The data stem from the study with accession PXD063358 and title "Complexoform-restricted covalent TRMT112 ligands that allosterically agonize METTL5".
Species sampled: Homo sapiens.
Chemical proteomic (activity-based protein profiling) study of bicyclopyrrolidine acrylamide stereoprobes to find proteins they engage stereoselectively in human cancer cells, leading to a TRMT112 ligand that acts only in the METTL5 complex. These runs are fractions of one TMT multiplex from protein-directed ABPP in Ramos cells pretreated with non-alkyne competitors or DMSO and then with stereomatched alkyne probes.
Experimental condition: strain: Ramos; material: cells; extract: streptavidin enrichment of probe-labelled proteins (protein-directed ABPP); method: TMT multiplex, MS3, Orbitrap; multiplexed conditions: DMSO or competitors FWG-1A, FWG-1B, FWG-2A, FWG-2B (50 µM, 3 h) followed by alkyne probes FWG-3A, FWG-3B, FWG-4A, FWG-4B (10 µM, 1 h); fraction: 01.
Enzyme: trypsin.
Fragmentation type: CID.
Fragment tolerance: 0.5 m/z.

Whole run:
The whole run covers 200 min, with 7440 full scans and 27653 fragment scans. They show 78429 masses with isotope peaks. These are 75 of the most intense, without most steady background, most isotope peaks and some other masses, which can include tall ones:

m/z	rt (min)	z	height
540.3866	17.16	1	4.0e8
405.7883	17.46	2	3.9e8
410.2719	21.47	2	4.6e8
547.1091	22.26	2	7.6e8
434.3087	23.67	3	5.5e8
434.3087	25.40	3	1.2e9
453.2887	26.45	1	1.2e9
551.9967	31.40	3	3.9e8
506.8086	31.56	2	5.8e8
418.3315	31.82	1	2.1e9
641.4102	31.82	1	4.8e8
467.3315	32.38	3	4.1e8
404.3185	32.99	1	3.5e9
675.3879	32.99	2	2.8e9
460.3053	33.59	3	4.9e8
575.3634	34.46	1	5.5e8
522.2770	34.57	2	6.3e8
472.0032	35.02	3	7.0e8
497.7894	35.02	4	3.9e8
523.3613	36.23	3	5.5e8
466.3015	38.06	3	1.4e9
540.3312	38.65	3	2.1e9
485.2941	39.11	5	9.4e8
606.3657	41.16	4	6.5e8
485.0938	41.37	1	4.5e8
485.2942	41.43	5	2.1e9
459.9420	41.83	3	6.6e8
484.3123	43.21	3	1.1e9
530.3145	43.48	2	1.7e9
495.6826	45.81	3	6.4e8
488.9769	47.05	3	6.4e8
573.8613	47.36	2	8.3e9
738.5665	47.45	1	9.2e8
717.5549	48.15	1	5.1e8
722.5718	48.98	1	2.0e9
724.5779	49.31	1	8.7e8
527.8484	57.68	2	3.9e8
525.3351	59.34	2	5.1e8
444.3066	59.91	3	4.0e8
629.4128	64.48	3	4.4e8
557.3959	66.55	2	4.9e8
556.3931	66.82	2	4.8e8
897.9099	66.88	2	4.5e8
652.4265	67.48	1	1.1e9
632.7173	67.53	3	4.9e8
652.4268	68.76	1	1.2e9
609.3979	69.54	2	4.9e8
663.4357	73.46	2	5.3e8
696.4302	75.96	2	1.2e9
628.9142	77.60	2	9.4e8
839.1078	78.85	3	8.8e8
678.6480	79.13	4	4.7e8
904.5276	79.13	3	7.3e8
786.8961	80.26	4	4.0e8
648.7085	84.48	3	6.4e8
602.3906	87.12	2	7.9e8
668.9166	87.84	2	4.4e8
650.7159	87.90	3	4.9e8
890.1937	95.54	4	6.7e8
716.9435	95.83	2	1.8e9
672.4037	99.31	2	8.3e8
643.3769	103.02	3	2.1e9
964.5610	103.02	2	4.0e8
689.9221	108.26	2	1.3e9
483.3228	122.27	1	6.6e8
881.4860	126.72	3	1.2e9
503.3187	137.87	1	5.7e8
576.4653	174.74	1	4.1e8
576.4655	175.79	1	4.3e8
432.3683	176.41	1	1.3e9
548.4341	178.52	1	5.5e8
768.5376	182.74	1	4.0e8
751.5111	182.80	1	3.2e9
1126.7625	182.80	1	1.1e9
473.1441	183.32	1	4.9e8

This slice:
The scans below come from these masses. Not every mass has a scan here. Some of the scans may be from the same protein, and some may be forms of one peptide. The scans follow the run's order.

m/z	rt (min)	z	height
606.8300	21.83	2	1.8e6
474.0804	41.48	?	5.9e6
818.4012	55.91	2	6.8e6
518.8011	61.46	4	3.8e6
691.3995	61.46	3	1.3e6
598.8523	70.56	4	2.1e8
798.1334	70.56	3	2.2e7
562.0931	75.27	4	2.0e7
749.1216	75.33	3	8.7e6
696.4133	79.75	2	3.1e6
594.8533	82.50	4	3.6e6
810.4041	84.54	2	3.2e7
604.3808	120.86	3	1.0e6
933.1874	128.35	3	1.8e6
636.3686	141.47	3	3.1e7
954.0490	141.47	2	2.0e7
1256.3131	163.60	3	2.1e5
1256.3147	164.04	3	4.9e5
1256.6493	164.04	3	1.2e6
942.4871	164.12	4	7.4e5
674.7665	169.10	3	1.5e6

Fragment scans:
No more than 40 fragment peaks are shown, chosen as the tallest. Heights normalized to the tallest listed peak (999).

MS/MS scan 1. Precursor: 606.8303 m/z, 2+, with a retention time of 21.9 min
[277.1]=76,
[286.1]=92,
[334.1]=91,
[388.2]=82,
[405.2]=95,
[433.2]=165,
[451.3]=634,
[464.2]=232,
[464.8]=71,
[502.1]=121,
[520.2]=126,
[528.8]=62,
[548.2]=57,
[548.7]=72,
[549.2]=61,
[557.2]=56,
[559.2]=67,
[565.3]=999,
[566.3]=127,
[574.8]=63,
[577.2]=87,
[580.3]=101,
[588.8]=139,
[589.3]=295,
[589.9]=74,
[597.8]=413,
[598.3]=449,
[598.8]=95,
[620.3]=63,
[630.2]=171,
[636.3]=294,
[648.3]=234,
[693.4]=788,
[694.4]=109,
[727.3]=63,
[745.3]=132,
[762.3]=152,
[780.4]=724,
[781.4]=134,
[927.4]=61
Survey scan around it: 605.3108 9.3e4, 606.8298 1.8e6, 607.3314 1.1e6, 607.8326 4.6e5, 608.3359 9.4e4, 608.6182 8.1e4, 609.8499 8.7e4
What each peak is:
| m/z | ion |
|---|---|
| 565.3 | y2 |
| 693.4 | y4 |
| 780.4 | y5 |
| 451.3 | y1 |
| 598.3 | precursor-H2O^2 |
| 636.3 | y3 |
| 648.3 | b7 |
| 464.2 | y6^2 |
| 630.2 | b7-H2O |
| 433.2 | b4 |
| 762.3 | b8 |
| 781.4 | y5+i |
| 745.3 | b8-NH3 |
| 566.3 | y2+i |
| 520.2 | b5 |
| 502.1 | b5-H2O |
| 694.4 | y4+i |
| 405.2 | a4 |
| 286.1 | b3 |
| 577.2 | b6 |
| 559.2 | b6-H2O |
| 620.3 | a7 |
| 528.8 | y7^2 |
| 927.4 | y6 |
| 549.2 | a6 |
| 557.2 | y8^2 |
Call: VGEFSGANK[+304.2071]
How sure: 99%
From: Thioredoxin (TXN, P10599)

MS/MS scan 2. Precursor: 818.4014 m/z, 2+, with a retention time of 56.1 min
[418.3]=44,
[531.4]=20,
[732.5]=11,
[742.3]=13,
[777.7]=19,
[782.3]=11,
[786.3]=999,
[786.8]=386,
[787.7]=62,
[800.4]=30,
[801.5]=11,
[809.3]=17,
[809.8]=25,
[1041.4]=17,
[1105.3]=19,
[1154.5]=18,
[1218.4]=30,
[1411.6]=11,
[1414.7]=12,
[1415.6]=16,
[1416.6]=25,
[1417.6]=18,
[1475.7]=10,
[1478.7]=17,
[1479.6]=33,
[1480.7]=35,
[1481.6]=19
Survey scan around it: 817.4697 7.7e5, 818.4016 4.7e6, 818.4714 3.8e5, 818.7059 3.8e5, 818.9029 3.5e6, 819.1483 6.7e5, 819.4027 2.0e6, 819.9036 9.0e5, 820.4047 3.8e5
What each peak is:
| m/z | ion |
|---|---|
| 418.3 | b1 |
| 1218.4 | y9 |
Call: [+304.2071]-LLSNMM[+15.9949]C[+57.0215]QYR
How sure: 45%
Runners-up: [+304.2071]-LLSNM[+15.9949]MC[+57.0215]QYR 40%
Same sequence; the site is what is uncertain.
From: Proteasome subunit beta type-8 (PSMB8, P28062)

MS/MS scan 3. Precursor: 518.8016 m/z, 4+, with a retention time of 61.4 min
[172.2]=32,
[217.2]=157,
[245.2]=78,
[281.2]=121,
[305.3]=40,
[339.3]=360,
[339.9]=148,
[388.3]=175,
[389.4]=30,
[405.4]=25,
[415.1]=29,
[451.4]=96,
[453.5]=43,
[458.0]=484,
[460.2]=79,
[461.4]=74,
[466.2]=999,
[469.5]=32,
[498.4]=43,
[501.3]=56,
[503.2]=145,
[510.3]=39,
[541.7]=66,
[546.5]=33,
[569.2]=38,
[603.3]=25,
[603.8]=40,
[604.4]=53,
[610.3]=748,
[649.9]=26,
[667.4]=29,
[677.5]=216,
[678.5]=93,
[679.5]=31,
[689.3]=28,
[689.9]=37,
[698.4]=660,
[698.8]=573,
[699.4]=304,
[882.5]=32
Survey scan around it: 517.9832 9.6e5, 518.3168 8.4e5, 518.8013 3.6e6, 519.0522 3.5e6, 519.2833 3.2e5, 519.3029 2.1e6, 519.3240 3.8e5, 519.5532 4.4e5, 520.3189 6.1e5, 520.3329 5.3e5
What each peak is:
| m/z | ion |
|---|---|
| 466.2 | y9^3 |
| 610.3 | y10^3 |
| 698.4 | y9^2 |
| 339.3 | b3^2 |
| 677.5 | b3 |
| 217.2 | a2 |
| 503.2 | y6^2 |
| 451.4 | y1 |
| 678.5 | b3+i |
| 245.2 | b2 |
| 667.4 | y3 |
| 649.9 | y8^2 |
Call: MIK[+304.2071]PFFHSLSEK[+304.2071]
How sure: 99%
From: Thioredoxin (TXN, P10599)

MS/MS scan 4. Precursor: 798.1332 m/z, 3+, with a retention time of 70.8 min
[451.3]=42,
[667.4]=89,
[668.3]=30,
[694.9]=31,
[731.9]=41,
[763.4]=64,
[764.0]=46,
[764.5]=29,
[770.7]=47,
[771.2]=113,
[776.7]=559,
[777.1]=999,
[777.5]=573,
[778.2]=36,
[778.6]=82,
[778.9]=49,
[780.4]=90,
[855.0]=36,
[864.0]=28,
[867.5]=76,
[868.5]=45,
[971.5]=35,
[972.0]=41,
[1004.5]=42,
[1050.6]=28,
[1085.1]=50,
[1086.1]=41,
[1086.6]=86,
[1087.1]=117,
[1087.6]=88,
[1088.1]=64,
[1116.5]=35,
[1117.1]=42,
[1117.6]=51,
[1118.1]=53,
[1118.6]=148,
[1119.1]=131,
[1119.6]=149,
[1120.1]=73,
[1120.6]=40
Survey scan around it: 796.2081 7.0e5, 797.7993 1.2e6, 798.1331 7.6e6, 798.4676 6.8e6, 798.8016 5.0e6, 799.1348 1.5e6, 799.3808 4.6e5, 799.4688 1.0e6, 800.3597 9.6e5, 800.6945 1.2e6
What each peak is:
| m/z | ion |
|---|---|
| 780.4 | y4 |
| 667.4 | y3 |
| 867.5 | y5 |
| 868.5 | y5+i |
| 1004.5 | y6 |
| 451.3 | y1 |
| 694.9 | b6^2 |
| 668.3 | y3+i |
Call: [+304.2071]-M[+15.9949]IK[+304.2071]PFFHSLSEK[+304.2071]
How sure: 90%
From: Thioredoxin (TXN, P10599)

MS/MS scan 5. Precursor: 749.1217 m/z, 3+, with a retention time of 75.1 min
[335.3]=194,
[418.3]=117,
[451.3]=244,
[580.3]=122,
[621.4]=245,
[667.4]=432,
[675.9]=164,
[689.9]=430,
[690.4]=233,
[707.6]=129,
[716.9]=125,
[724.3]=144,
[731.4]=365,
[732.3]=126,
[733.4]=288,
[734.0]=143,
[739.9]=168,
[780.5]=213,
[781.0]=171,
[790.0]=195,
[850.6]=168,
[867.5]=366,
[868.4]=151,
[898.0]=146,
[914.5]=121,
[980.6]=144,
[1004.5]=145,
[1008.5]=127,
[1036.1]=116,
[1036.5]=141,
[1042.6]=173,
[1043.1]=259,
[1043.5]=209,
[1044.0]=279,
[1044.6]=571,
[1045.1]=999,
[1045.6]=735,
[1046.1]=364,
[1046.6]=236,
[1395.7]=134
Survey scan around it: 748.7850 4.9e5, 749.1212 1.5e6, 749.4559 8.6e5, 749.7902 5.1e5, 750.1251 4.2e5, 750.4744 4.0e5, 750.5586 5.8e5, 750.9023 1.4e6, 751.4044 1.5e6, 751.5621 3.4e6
Compared with scan 3, the neutral mass is about 173.17 Da heavier. Recurring here: that scan's y1 and y3. Moved by the same mass: that scan's b2 to 418.3 (b1 here), b3 to 850.6 (b2 here).
What each peak is:
| m/z | ion |
|---|---|
| 667.4 | y3 |
| 689.9 | b6^2 |
| 867.5 | y5 |
| 733.4 | b7^2 |
| 621.4 | b5^2 |
| 451.3 | y1 |
| 780.5 | y4 |
| 790.0 | b8^2 |
| 781.0 | b8-H2O^2 |
| 850.6 | b2 |
| 868.4 | y5+i |
| 898.0 | b10^2 |
| 1004.5 | y6 |
| 1395.7 | y9 |
| 580.3 | y2 |
| 914.5 | y10^2 |
| 418.3 | b1 |
Call: [+304.2071]-IK[+304.2071]PFFHSLSEK[+304.2071]
How sure: 99%
From: Thioredoxin (TXN, P10599)

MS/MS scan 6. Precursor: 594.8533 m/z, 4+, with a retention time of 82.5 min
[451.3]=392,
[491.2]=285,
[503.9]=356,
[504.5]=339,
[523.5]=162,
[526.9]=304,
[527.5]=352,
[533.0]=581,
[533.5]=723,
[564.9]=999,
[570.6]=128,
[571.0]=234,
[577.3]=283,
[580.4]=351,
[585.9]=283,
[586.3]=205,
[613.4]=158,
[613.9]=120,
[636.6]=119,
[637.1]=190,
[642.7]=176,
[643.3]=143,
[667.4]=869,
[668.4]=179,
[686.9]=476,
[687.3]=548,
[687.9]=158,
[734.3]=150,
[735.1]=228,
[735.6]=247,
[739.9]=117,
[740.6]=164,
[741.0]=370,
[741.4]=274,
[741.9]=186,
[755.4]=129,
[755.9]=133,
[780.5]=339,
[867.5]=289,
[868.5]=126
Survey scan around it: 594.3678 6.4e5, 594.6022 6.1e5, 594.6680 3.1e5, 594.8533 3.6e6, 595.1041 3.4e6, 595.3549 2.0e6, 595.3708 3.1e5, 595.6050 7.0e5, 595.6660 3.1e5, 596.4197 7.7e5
Compared with scan 4, this peptide measures about 15.99 Da lighter. Recurring here: that scan's y1, y3, y4 and y5. Moved by the same mass, divided by the ion's charge: scan 4's b6^2 to 687.3.
What each peak is:
| m/z | ion |
|---|---|
| 667.4 | y3 |
| 687.3 | b6^2 |
| 451.3 | y1 |
| 580.4 | y2 |
| 780.5 | y4 |
| 867.5 | y5 |
| 668.4 | y3+i |
| 613.4 | b5^2 |
| 755.4 | b7^2 |
| 868.5 | y5+i |
Call: [+304.2071]-MIK[+304.2071]PFFHSLSEK[+304.2071]
How sure: 99%
From: Thioredoxin (TXN, P10599)

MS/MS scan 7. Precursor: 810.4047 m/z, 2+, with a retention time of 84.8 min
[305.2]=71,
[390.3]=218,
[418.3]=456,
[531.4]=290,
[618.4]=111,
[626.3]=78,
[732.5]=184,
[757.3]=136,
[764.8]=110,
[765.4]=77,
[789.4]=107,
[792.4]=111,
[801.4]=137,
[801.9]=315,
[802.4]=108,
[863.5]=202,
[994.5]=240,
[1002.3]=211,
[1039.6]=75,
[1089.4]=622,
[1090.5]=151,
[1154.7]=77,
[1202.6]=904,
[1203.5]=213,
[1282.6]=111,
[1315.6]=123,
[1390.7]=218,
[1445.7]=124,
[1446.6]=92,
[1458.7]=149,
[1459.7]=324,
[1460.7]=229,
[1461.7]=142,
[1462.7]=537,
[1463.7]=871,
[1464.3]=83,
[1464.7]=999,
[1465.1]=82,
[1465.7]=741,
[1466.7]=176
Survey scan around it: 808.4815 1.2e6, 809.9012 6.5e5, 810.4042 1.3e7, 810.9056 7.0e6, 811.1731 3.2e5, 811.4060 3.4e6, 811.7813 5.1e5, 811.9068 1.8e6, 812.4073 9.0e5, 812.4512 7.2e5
What each peak is:
| m/z | ion |
|---|---|
| 1202.6 | y9 |
| 1089.4 | y8 |
| 418.3 | b1 |
| 801.9 | precursor-H2O^2 |
| 531.4 | b2 |
| 994.5 | b6 |
| 390.3 | a1 |
| 1203.5 | y9+i |
| 1002.3 | y7 |
| 863.5 | b5 |
| 732.5 | b4 |
| 1090.5 | y8+i |
| 757.3 | y5 |
| 1445.7 | b9 |
| 618.4 | b3 |
| 1282.6 | b8 |
| 1446.6 | b9+i |
| 626.3 | y4 |
| 1154.7 | b7 |
Call: [+304.2071]-LLSNMMC[+57.0215]QYR
How sure: 99%
From: Proteasome subunit beta type-8 (PSMB8, P28062)

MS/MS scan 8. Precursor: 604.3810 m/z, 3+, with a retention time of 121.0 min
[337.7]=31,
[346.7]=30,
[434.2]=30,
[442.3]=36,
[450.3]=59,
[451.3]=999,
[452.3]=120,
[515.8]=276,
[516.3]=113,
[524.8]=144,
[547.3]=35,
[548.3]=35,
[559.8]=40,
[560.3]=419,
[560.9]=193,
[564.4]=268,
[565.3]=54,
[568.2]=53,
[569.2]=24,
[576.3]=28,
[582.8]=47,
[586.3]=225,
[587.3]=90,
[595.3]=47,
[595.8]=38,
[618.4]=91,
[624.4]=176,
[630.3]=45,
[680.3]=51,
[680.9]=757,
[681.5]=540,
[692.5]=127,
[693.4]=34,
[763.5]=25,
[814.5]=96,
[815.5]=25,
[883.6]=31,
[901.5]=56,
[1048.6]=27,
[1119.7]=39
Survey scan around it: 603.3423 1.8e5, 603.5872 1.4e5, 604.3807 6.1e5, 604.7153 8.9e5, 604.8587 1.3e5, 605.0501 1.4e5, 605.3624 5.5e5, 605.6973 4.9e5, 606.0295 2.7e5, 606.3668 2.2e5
What each peak is:
| m/z | ion |
|---|---|
| 451.3 | y1 |
| 680.9 | b10^2 |
| 560.3 | b8^2 |
| 515.8 | b7-H2O^2 |
| 564.4 | y2 |
| 624.4 | b9^2 |
| 524.8 | b7^2 |
| 692.5 | y3 |
| 452.3 | y1+i |
| 814.5 | b5 |
| 618.4 | b3 |
| 901.5 | b6 |
| 565.3 | y2+i |
| 1119.7 | b8 |
| 442.3 | b6-H2O^2 |
| 547.3 | y2-NH3 |
| 693.4 | y3+i |
| 883.6 | b6-H2O |
| 434.2 | y1-NH3 |
| 346.7 | y3^2 |
| 1048.6 | b7 |
| 763.5 | y4 |
| 815.5 | b5+i |
Call: [+304.2071]-VTLPVSFAQLK[+304.2071]
How sure: 99%
From: Leucine-rich repeat-containing protein 59 (LRRC59, Q96AG4)

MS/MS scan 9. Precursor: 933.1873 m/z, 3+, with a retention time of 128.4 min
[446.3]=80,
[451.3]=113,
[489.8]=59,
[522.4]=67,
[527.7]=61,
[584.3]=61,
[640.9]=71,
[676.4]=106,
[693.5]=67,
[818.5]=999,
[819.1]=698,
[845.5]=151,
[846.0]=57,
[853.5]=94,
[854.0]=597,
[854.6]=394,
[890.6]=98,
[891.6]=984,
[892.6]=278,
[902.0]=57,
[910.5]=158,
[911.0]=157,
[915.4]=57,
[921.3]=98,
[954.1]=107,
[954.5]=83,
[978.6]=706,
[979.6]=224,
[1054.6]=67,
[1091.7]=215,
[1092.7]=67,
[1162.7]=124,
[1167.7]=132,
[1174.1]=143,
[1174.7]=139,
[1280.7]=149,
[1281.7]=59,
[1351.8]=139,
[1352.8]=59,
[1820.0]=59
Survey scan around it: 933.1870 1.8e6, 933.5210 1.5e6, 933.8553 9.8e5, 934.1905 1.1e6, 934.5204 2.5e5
What each peak is:
| m/z | ion |
|---|---|
| 818.5 | b12^2 |
| 891.6 | y6 |
| 978.6 | y7 |
| 854.0 | b13^2 |
| 892.6 | y6+i |
| 979.6 | y7+i |
| 1091.7 | y8 |
| 910.5 | b14^2 |
| 1280.7 | b8 |
| 1174.1 | b20^2 |
| 1351.8 | b9 |
| 1167.7 | b7 |
| 1162.7 | y9 |
| 451.3 | y1 |
| 954.1 | b15^2 |
| 676.4 | y4-NH3 or b9^2 |
| 446.3 | y6^2 |
| 640.9 | b8^2 |
| 522.4 | y2 |
| 1054.6 | b6 |
| 1092.7 | y8+i |
| 693.5 | y4 |
| 584.3 | b7^2 |
| 527.7 | b6^2 |
| 1281.7 | b8+i |
| 489.8 | y7^2 |
| 1352.8 | b9+i |
| 1820.0 | b14 |
Call: [+304.2071]-AQYSNWLLAGNLALSPTGNAK[+304.2071]
How sure: 99%
From: Pogo transposable element with KRAB domain (POGK, Q9P215)

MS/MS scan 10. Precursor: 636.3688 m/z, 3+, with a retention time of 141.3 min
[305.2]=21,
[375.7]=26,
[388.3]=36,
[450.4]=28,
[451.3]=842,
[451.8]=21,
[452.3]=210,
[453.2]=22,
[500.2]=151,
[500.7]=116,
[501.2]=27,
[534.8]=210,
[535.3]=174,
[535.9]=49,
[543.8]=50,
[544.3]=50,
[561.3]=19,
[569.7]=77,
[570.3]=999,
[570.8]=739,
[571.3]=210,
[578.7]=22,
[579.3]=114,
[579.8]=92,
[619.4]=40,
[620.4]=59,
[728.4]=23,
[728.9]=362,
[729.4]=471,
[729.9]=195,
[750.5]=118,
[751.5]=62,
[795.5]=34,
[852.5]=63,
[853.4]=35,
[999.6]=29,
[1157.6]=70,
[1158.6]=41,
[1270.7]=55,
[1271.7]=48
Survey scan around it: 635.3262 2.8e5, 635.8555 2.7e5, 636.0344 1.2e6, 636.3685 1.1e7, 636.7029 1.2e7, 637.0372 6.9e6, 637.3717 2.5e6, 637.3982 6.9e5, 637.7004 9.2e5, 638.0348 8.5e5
What each peak is:
| m/z | ion |
|---|---|
| 570.3 | b8-H2O^2 |
| 451.3 | y1 |
| 729.4 | b10^2 |
| 534.8 | b7-H2O^2 |
| 500.2 | b6^2 |
| 750.5 | y3 |
| 579.3 | b8^2 |
| 1157.6 | b8 |
| 852.5 | b5 |
| 751.5 | y3+i |
| 620.4 | y2-NH3 |
| 1270.7 | b9 |
| 543.8 | b7^2 |
| 1271.7 | b9+i |
| 1158.6 | b8+i |
| 619.4 | y2-H2O |
| 853.4 | b5+i |
| 795.5 | b4 |
| 999.6 | b6 |
| 375.7 | y3^2 |
Call: [+304.2071]-IDVYGFSALWK[+304.2071]
How sure: 99%
From: Peflin (PEF1, Q9UBV8)

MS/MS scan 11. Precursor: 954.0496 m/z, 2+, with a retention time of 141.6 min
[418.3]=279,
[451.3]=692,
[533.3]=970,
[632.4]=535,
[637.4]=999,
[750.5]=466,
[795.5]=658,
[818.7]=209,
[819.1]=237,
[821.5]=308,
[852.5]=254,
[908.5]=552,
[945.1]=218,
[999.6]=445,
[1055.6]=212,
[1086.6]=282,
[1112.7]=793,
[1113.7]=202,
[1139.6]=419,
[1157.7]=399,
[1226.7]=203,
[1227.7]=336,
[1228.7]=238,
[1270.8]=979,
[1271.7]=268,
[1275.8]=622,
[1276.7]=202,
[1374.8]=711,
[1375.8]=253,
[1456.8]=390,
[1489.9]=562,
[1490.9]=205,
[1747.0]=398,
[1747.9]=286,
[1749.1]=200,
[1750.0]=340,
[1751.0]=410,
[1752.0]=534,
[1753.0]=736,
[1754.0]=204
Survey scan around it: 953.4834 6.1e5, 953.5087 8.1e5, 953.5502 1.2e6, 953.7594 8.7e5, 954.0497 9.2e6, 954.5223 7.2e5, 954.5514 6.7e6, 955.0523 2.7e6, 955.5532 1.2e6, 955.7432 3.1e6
Same neutral mass as scan 10, at another charge and at about the same time. The peaks in common include that scan's b4, b5, b6, b8, b9, y1 and y3.
What each peak is:
| m/z | ion |
|---|---|
| 637.4 | y2 |
| 1270.8 | b9 |
| 533.3 | b2 |
| 1112.7 | y7 |
| 1374.8 | y9 |
| 451.3 | y1 |
| 795.5 | b4 |
| 1275.8 | y8 |
| 1489.9 | y10 |
| 908.5 | y5 |
| 632.4 | b3 |
| 750.5 | y3 |
| 999.6 | b6 |
| 1139.6 | b8-H2O |
| 1157.7 | b8 |
| 1456.8 | b10 |
| 821.5 | y4 |
| 1086.6 | b7 |
| 418.3 | b1 |
| 1271.7 | b9+i |
| 852.5 | b5 |
| 1375.8 | y9+i |
| 945.1 | precursor-H2O^2 |
| 1055.6 | y6 |
| 1490.9 | y10+i |
| 1113.7 | y7+i |
| 1276.7 | y8+i |
Call: [+304.2071]-IDVYGFSALWK[+304.2071]
How sure: 99%
From: Peflin (PEF1, Q9UBV8)

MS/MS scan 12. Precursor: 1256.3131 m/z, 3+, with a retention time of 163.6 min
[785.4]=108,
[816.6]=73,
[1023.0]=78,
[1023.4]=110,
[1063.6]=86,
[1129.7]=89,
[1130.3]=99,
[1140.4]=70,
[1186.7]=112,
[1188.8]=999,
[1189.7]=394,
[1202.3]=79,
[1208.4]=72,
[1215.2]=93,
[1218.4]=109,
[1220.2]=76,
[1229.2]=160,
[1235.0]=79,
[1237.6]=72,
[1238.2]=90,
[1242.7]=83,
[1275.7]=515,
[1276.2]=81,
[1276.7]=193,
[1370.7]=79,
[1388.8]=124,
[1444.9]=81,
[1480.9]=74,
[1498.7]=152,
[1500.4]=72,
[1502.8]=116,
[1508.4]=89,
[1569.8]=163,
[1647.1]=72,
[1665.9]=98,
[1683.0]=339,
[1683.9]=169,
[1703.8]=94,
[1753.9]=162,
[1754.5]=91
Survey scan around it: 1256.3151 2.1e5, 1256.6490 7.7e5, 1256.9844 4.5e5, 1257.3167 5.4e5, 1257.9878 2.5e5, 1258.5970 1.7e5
What each peak is:
| m/z | ion |
|---|---|
| 1188.8 | y10 |
| 1275.7 | y11 |
| 1189.7 | y10+i |
| 1683.0 | b13 |
| 1683.9 | b13+i |
| 1569.8 | b12 |
| 1498.7 | b11 |
| 1388.8 | y12 |
| 1502.8 | y13 |
| 1023.4 | b16^2 |
| 785.4 | b12^2 |
| 1665.9 | y14 |
| 1703.8 | b28^2 |
| 1129.7 | b8 |
| 1242.7 | b9 |
| 1370.7 | b10 |
| 1480.9 | b11-H2O |
| 816.6 | y7 |
| 1237.6 | b20-H2O^2 |
Call: [+304.2071]-SGSISYTELQQALSQM[+15.9949]GYNLSPQFTQLLVSR
How sure: 90%
From: Peflin (PEF1, Q9UBV8)

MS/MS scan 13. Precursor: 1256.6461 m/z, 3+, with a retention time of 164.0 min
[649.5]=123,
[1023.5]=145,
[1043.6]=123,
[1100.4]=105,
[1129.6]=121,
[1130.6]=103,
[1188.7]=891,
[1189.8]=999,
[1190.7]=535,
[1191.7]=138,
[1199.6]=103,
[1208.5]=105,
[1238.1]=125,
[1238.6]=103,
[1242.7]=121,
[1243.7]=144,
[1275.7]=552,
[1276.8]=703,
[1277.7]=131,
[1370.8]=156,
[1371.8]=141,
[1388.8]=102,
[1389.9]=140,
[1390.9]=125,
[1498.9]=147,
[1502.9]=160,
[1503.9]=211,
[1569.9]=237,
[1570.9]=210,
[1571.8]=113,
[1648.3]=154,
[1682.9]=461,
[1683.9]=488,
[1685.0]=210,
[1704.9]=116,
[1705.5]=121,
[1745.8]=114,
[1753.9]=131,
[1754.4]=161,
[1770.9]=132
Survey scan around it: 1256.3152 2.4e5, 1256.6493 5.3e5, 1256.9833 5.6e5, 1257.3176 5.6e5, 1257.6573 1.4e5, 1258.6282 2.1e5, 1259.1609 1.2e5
What each peak is:
| m/z | ion |
|---|---|
| 1188.7 | y10 |
| 1275.7 | y11 |
| 1683.9 | b13+i |
| 1682.9 | b13 |
| 1569.9 | b12 |
| 1570.9 | b12+i |
| 1754.4 | b29^2 |
| 1502.9 | y13 |
| 1370.8 | b10 |
| 1648.3 | b27^2 |
| 1498.9 | b11 |
| 1023.5 | b16^2 |
| 1238.1 | b20-H2O^2 |
| 649.5 | b4 |
| 1242.7 | b9 |
| 1129.6 | b8 |
| 1100.4 | y19^2 |
| 1130.6 | b8+i |
| 1199.6 | y21^2 |
| 1388.8 | y12 |
Call: [+304.2071]-SGSISYTELQQALSQ[+0.9840]M[+15.9949]GYNLSPQFTQLLVSR
How sure: 30%
Runners-up: [+304.2071]-SGSISYTELQQALSQM[+15.9949]GYN[+0.9840]LSPQFTQLLVSR 25%; [+304.2071]-SGSISYTELQQALSQM[+15.9949]GYNLSPQFTQLLVSR selected as M+1 20%; [+304.2071]-SGSISYTELQQ[+0.9840]ALSQM[+15.9949]GYNLSPQFTQLLVSR 10%
From: Peflin (PEF1, Q9UBV8), if the peptide is right

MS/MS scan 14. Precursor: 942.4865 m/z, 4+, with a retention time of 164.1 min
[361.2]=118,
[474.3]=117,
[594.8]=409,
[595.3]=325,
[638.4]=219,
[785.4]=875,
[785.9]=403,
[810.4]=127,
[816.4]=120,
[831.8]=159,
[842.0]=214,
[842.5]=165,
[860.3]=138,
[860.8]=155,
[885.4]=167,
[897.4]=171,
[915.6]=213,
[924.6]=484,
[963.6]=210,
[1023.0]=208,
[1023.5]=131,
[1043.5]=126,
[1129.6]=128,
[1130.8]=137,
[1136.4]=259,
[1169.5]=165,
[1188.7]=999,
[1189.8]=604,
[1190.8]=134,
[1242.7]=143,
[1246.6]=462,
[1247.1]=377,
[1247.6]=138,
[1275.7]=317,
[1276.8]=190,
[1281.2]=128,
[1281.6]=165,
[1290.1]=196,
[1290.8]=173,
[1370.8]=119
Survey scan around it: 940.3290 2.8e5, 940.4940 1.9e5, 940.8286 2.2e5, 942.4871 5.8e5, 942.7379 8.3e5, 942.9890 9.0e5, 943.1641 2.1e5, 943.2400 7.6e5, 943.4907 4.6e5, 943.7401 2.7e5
The same neutral mass as scan 12, at another charge and at about the same time. Shared peaks include that scan's b8, b9, b10, b12^2, b16^2, y7, y10 and y11.
What each peak is:
| m/z | ion |
|---|---|
| 1188.7 | y10 |
| 785.4 | b12^2 |
| 1189.8 | y10+i |
| 1246.6 | b20^2 |
| 594.8 | y10^2 |
| 1275.7 | y11 |
| 638.4 | y11^2 |
| 963.6 | y8 |
| 1023.0 | b16^2 |
| 1290.1 | b21^2 |
| 1276.8 | y11+i |
| 1242.7 | b9 |
| 1281.2 | b21-H2O^2 |
| 1129.6 | b8 |
| 1043.5 | y18^2 |
| 816.4 | y7 |
| 1370.8 | b10 |
| 361.2 | y3 |
| 474.3 | y4 |
Call: [+304.2071]-SGSISYTELQQALSQM[+15.9949]GYNLSPQFTQLLVSR
How sure: 90%
From: Peflin (PEF1, Q9UBV8)

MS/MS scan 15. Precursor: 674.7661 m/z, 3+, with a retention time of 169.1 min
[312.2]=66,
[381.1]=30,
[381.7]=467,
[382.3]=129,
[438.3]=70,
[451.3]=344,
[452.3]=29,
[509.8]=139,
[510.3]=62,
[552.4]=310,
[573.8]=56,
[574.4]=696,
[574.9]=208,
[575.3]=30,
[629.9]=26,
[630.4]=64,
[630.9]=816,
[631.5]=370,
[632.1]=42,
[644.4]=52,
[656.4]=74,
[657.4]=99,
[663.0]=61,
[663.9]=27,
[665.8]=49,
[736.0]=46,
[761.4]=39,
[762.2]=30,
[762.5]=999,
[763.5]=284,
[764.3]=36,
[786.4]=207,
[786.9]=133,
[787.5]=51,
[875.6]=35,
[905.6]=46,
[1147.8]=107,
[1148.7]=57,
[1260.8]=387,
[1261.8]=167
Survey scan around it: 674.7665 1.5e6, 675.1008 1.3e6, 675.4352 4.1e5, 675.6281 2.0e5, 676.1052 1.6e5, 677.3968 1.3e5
What each peak is:
| m/z | ion |
|---|---|
| 762.5 | y4 |
| 630.9 | b8^2 |
| 574.4 | b7^2 |
| 381.7 | y4^2 |
| 1260.8 | b8 |
| 451.3 | y1 |
| 552.4 | y2 |
| 763.5 | y4+i |
| 786.4 | b11^2 |
| 1261.8 | b8+i |
| 509.8 | b6^2 |
| 1147.8 | b7 |
| 438.3 | y5^2 |
| 1148.7 | b7+i |
| 644.4 | b3 |
| 905.6 | b5 |
| 736.0 | b10^2 |
| 875.6 | y5 |
| 452.3 | y1+i |
Call: [+304.2071]-ILIFNIEIPITK[+304.2071]
How sure: 99%
From: HBS1-like protein (HBS1L, Q9Y450)

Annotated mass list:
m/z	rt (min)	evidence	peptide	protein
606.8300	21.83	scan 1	VGEFSGANK[+304.2071]	TXN
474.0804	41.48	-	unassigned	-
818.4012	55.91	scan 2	[+304.2071]-LLSNMM[+15.9949]C[+57.0215]QYR (site uncertain)	PSMB8
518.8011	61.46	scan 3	MIK[+304.2071]PFFHSLSEK[+304.2071]	TXN
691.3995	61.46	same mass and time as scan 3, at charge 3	MIK[+304.2071]PFFHSLSEK[+304.2071]	TXN
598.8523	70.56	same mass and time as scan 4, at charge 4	[+304.2071]-M[+15.9949]IK[+304.2071]PFFHSLSEK[+304.2071]	TXN
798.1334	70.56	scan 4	[+304.2071]-M[+15.9949]IK[+304.2071]PFFHSLSEK[+304.2071]	TXN
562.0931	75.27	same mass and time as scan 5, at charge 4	[+304.2071]-IK[+304.2071]PFFHSLSEK[+304.2071]	TXN
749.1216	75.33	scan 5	[+304.2071]-IK[+304.2071]PFFHSLSEK[+304.2071]	TXN
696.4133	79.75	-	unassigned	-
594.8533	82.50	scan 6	[+304.2071]-MIK[+304.2071]PFFHSLSEK[+304.2071]	TXN
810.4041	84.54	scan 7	[+304.2071]-LLSNMMC[+57.0215]QYR	PSMB8
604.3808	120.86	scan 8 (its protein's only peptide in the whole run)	[+304.2071]-VTLPVSFAQLK[+304.2071]	LRRC59 (rests on one peptide)
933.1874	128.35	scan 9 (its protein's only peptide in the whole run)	[+304.2071]-AQYSNWLLAGNLALSPTGNAK[+304.2071]	POGK (rests on one peptide)
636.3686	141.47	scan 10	[+304.2071]-IDVYGFSALWK[+304.2071]	PEF1
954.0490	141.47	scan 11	[+304.2071]-IDVYGFSALWK[+304.2071]	PEF1
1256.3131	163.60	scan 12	[+304.2071]-SGSISYTELQQALSQM[+15.9949]GYNLSPQFTQLLVSR	PEF1
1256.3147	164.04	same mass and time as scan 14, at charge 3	[+304.2071]-SGSISYTELQQALSQM[+15.9949]GYNLSPQFTQLLVSR	PEF1
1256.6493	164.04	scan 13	[+304.2071]-SGSISYTELQQALSQ[+0.9840]M[+15.9949]GYNLSPQFTQLLVSR (only a guess)	PEF1, if the peptide is right
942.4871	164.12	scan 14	[+304.2071]-SGSISYTELQQALSQM[+15.9949]GYNLSPQFTQLLVSR	PEF1
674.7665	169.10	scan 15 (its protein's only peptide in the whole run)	[+304.2071]-ILIFNIEIPITK[+304.2071]	HBS1L (rests on one peptide)

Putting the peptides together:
- Scans 1, 3, 4, 5 and 6: 3 peptides of Thioredoxin (TXN, P10599). These scans cover residues 37-48 and 86-94 of its 105 residues.
- Scans 10, 11, 12 and 14: 2 peptides of Peflin (PEF1, Q9UBV8). These scans cover residues 171-181 and 198-228 of its 284 residues. Scan 13 may belong here too.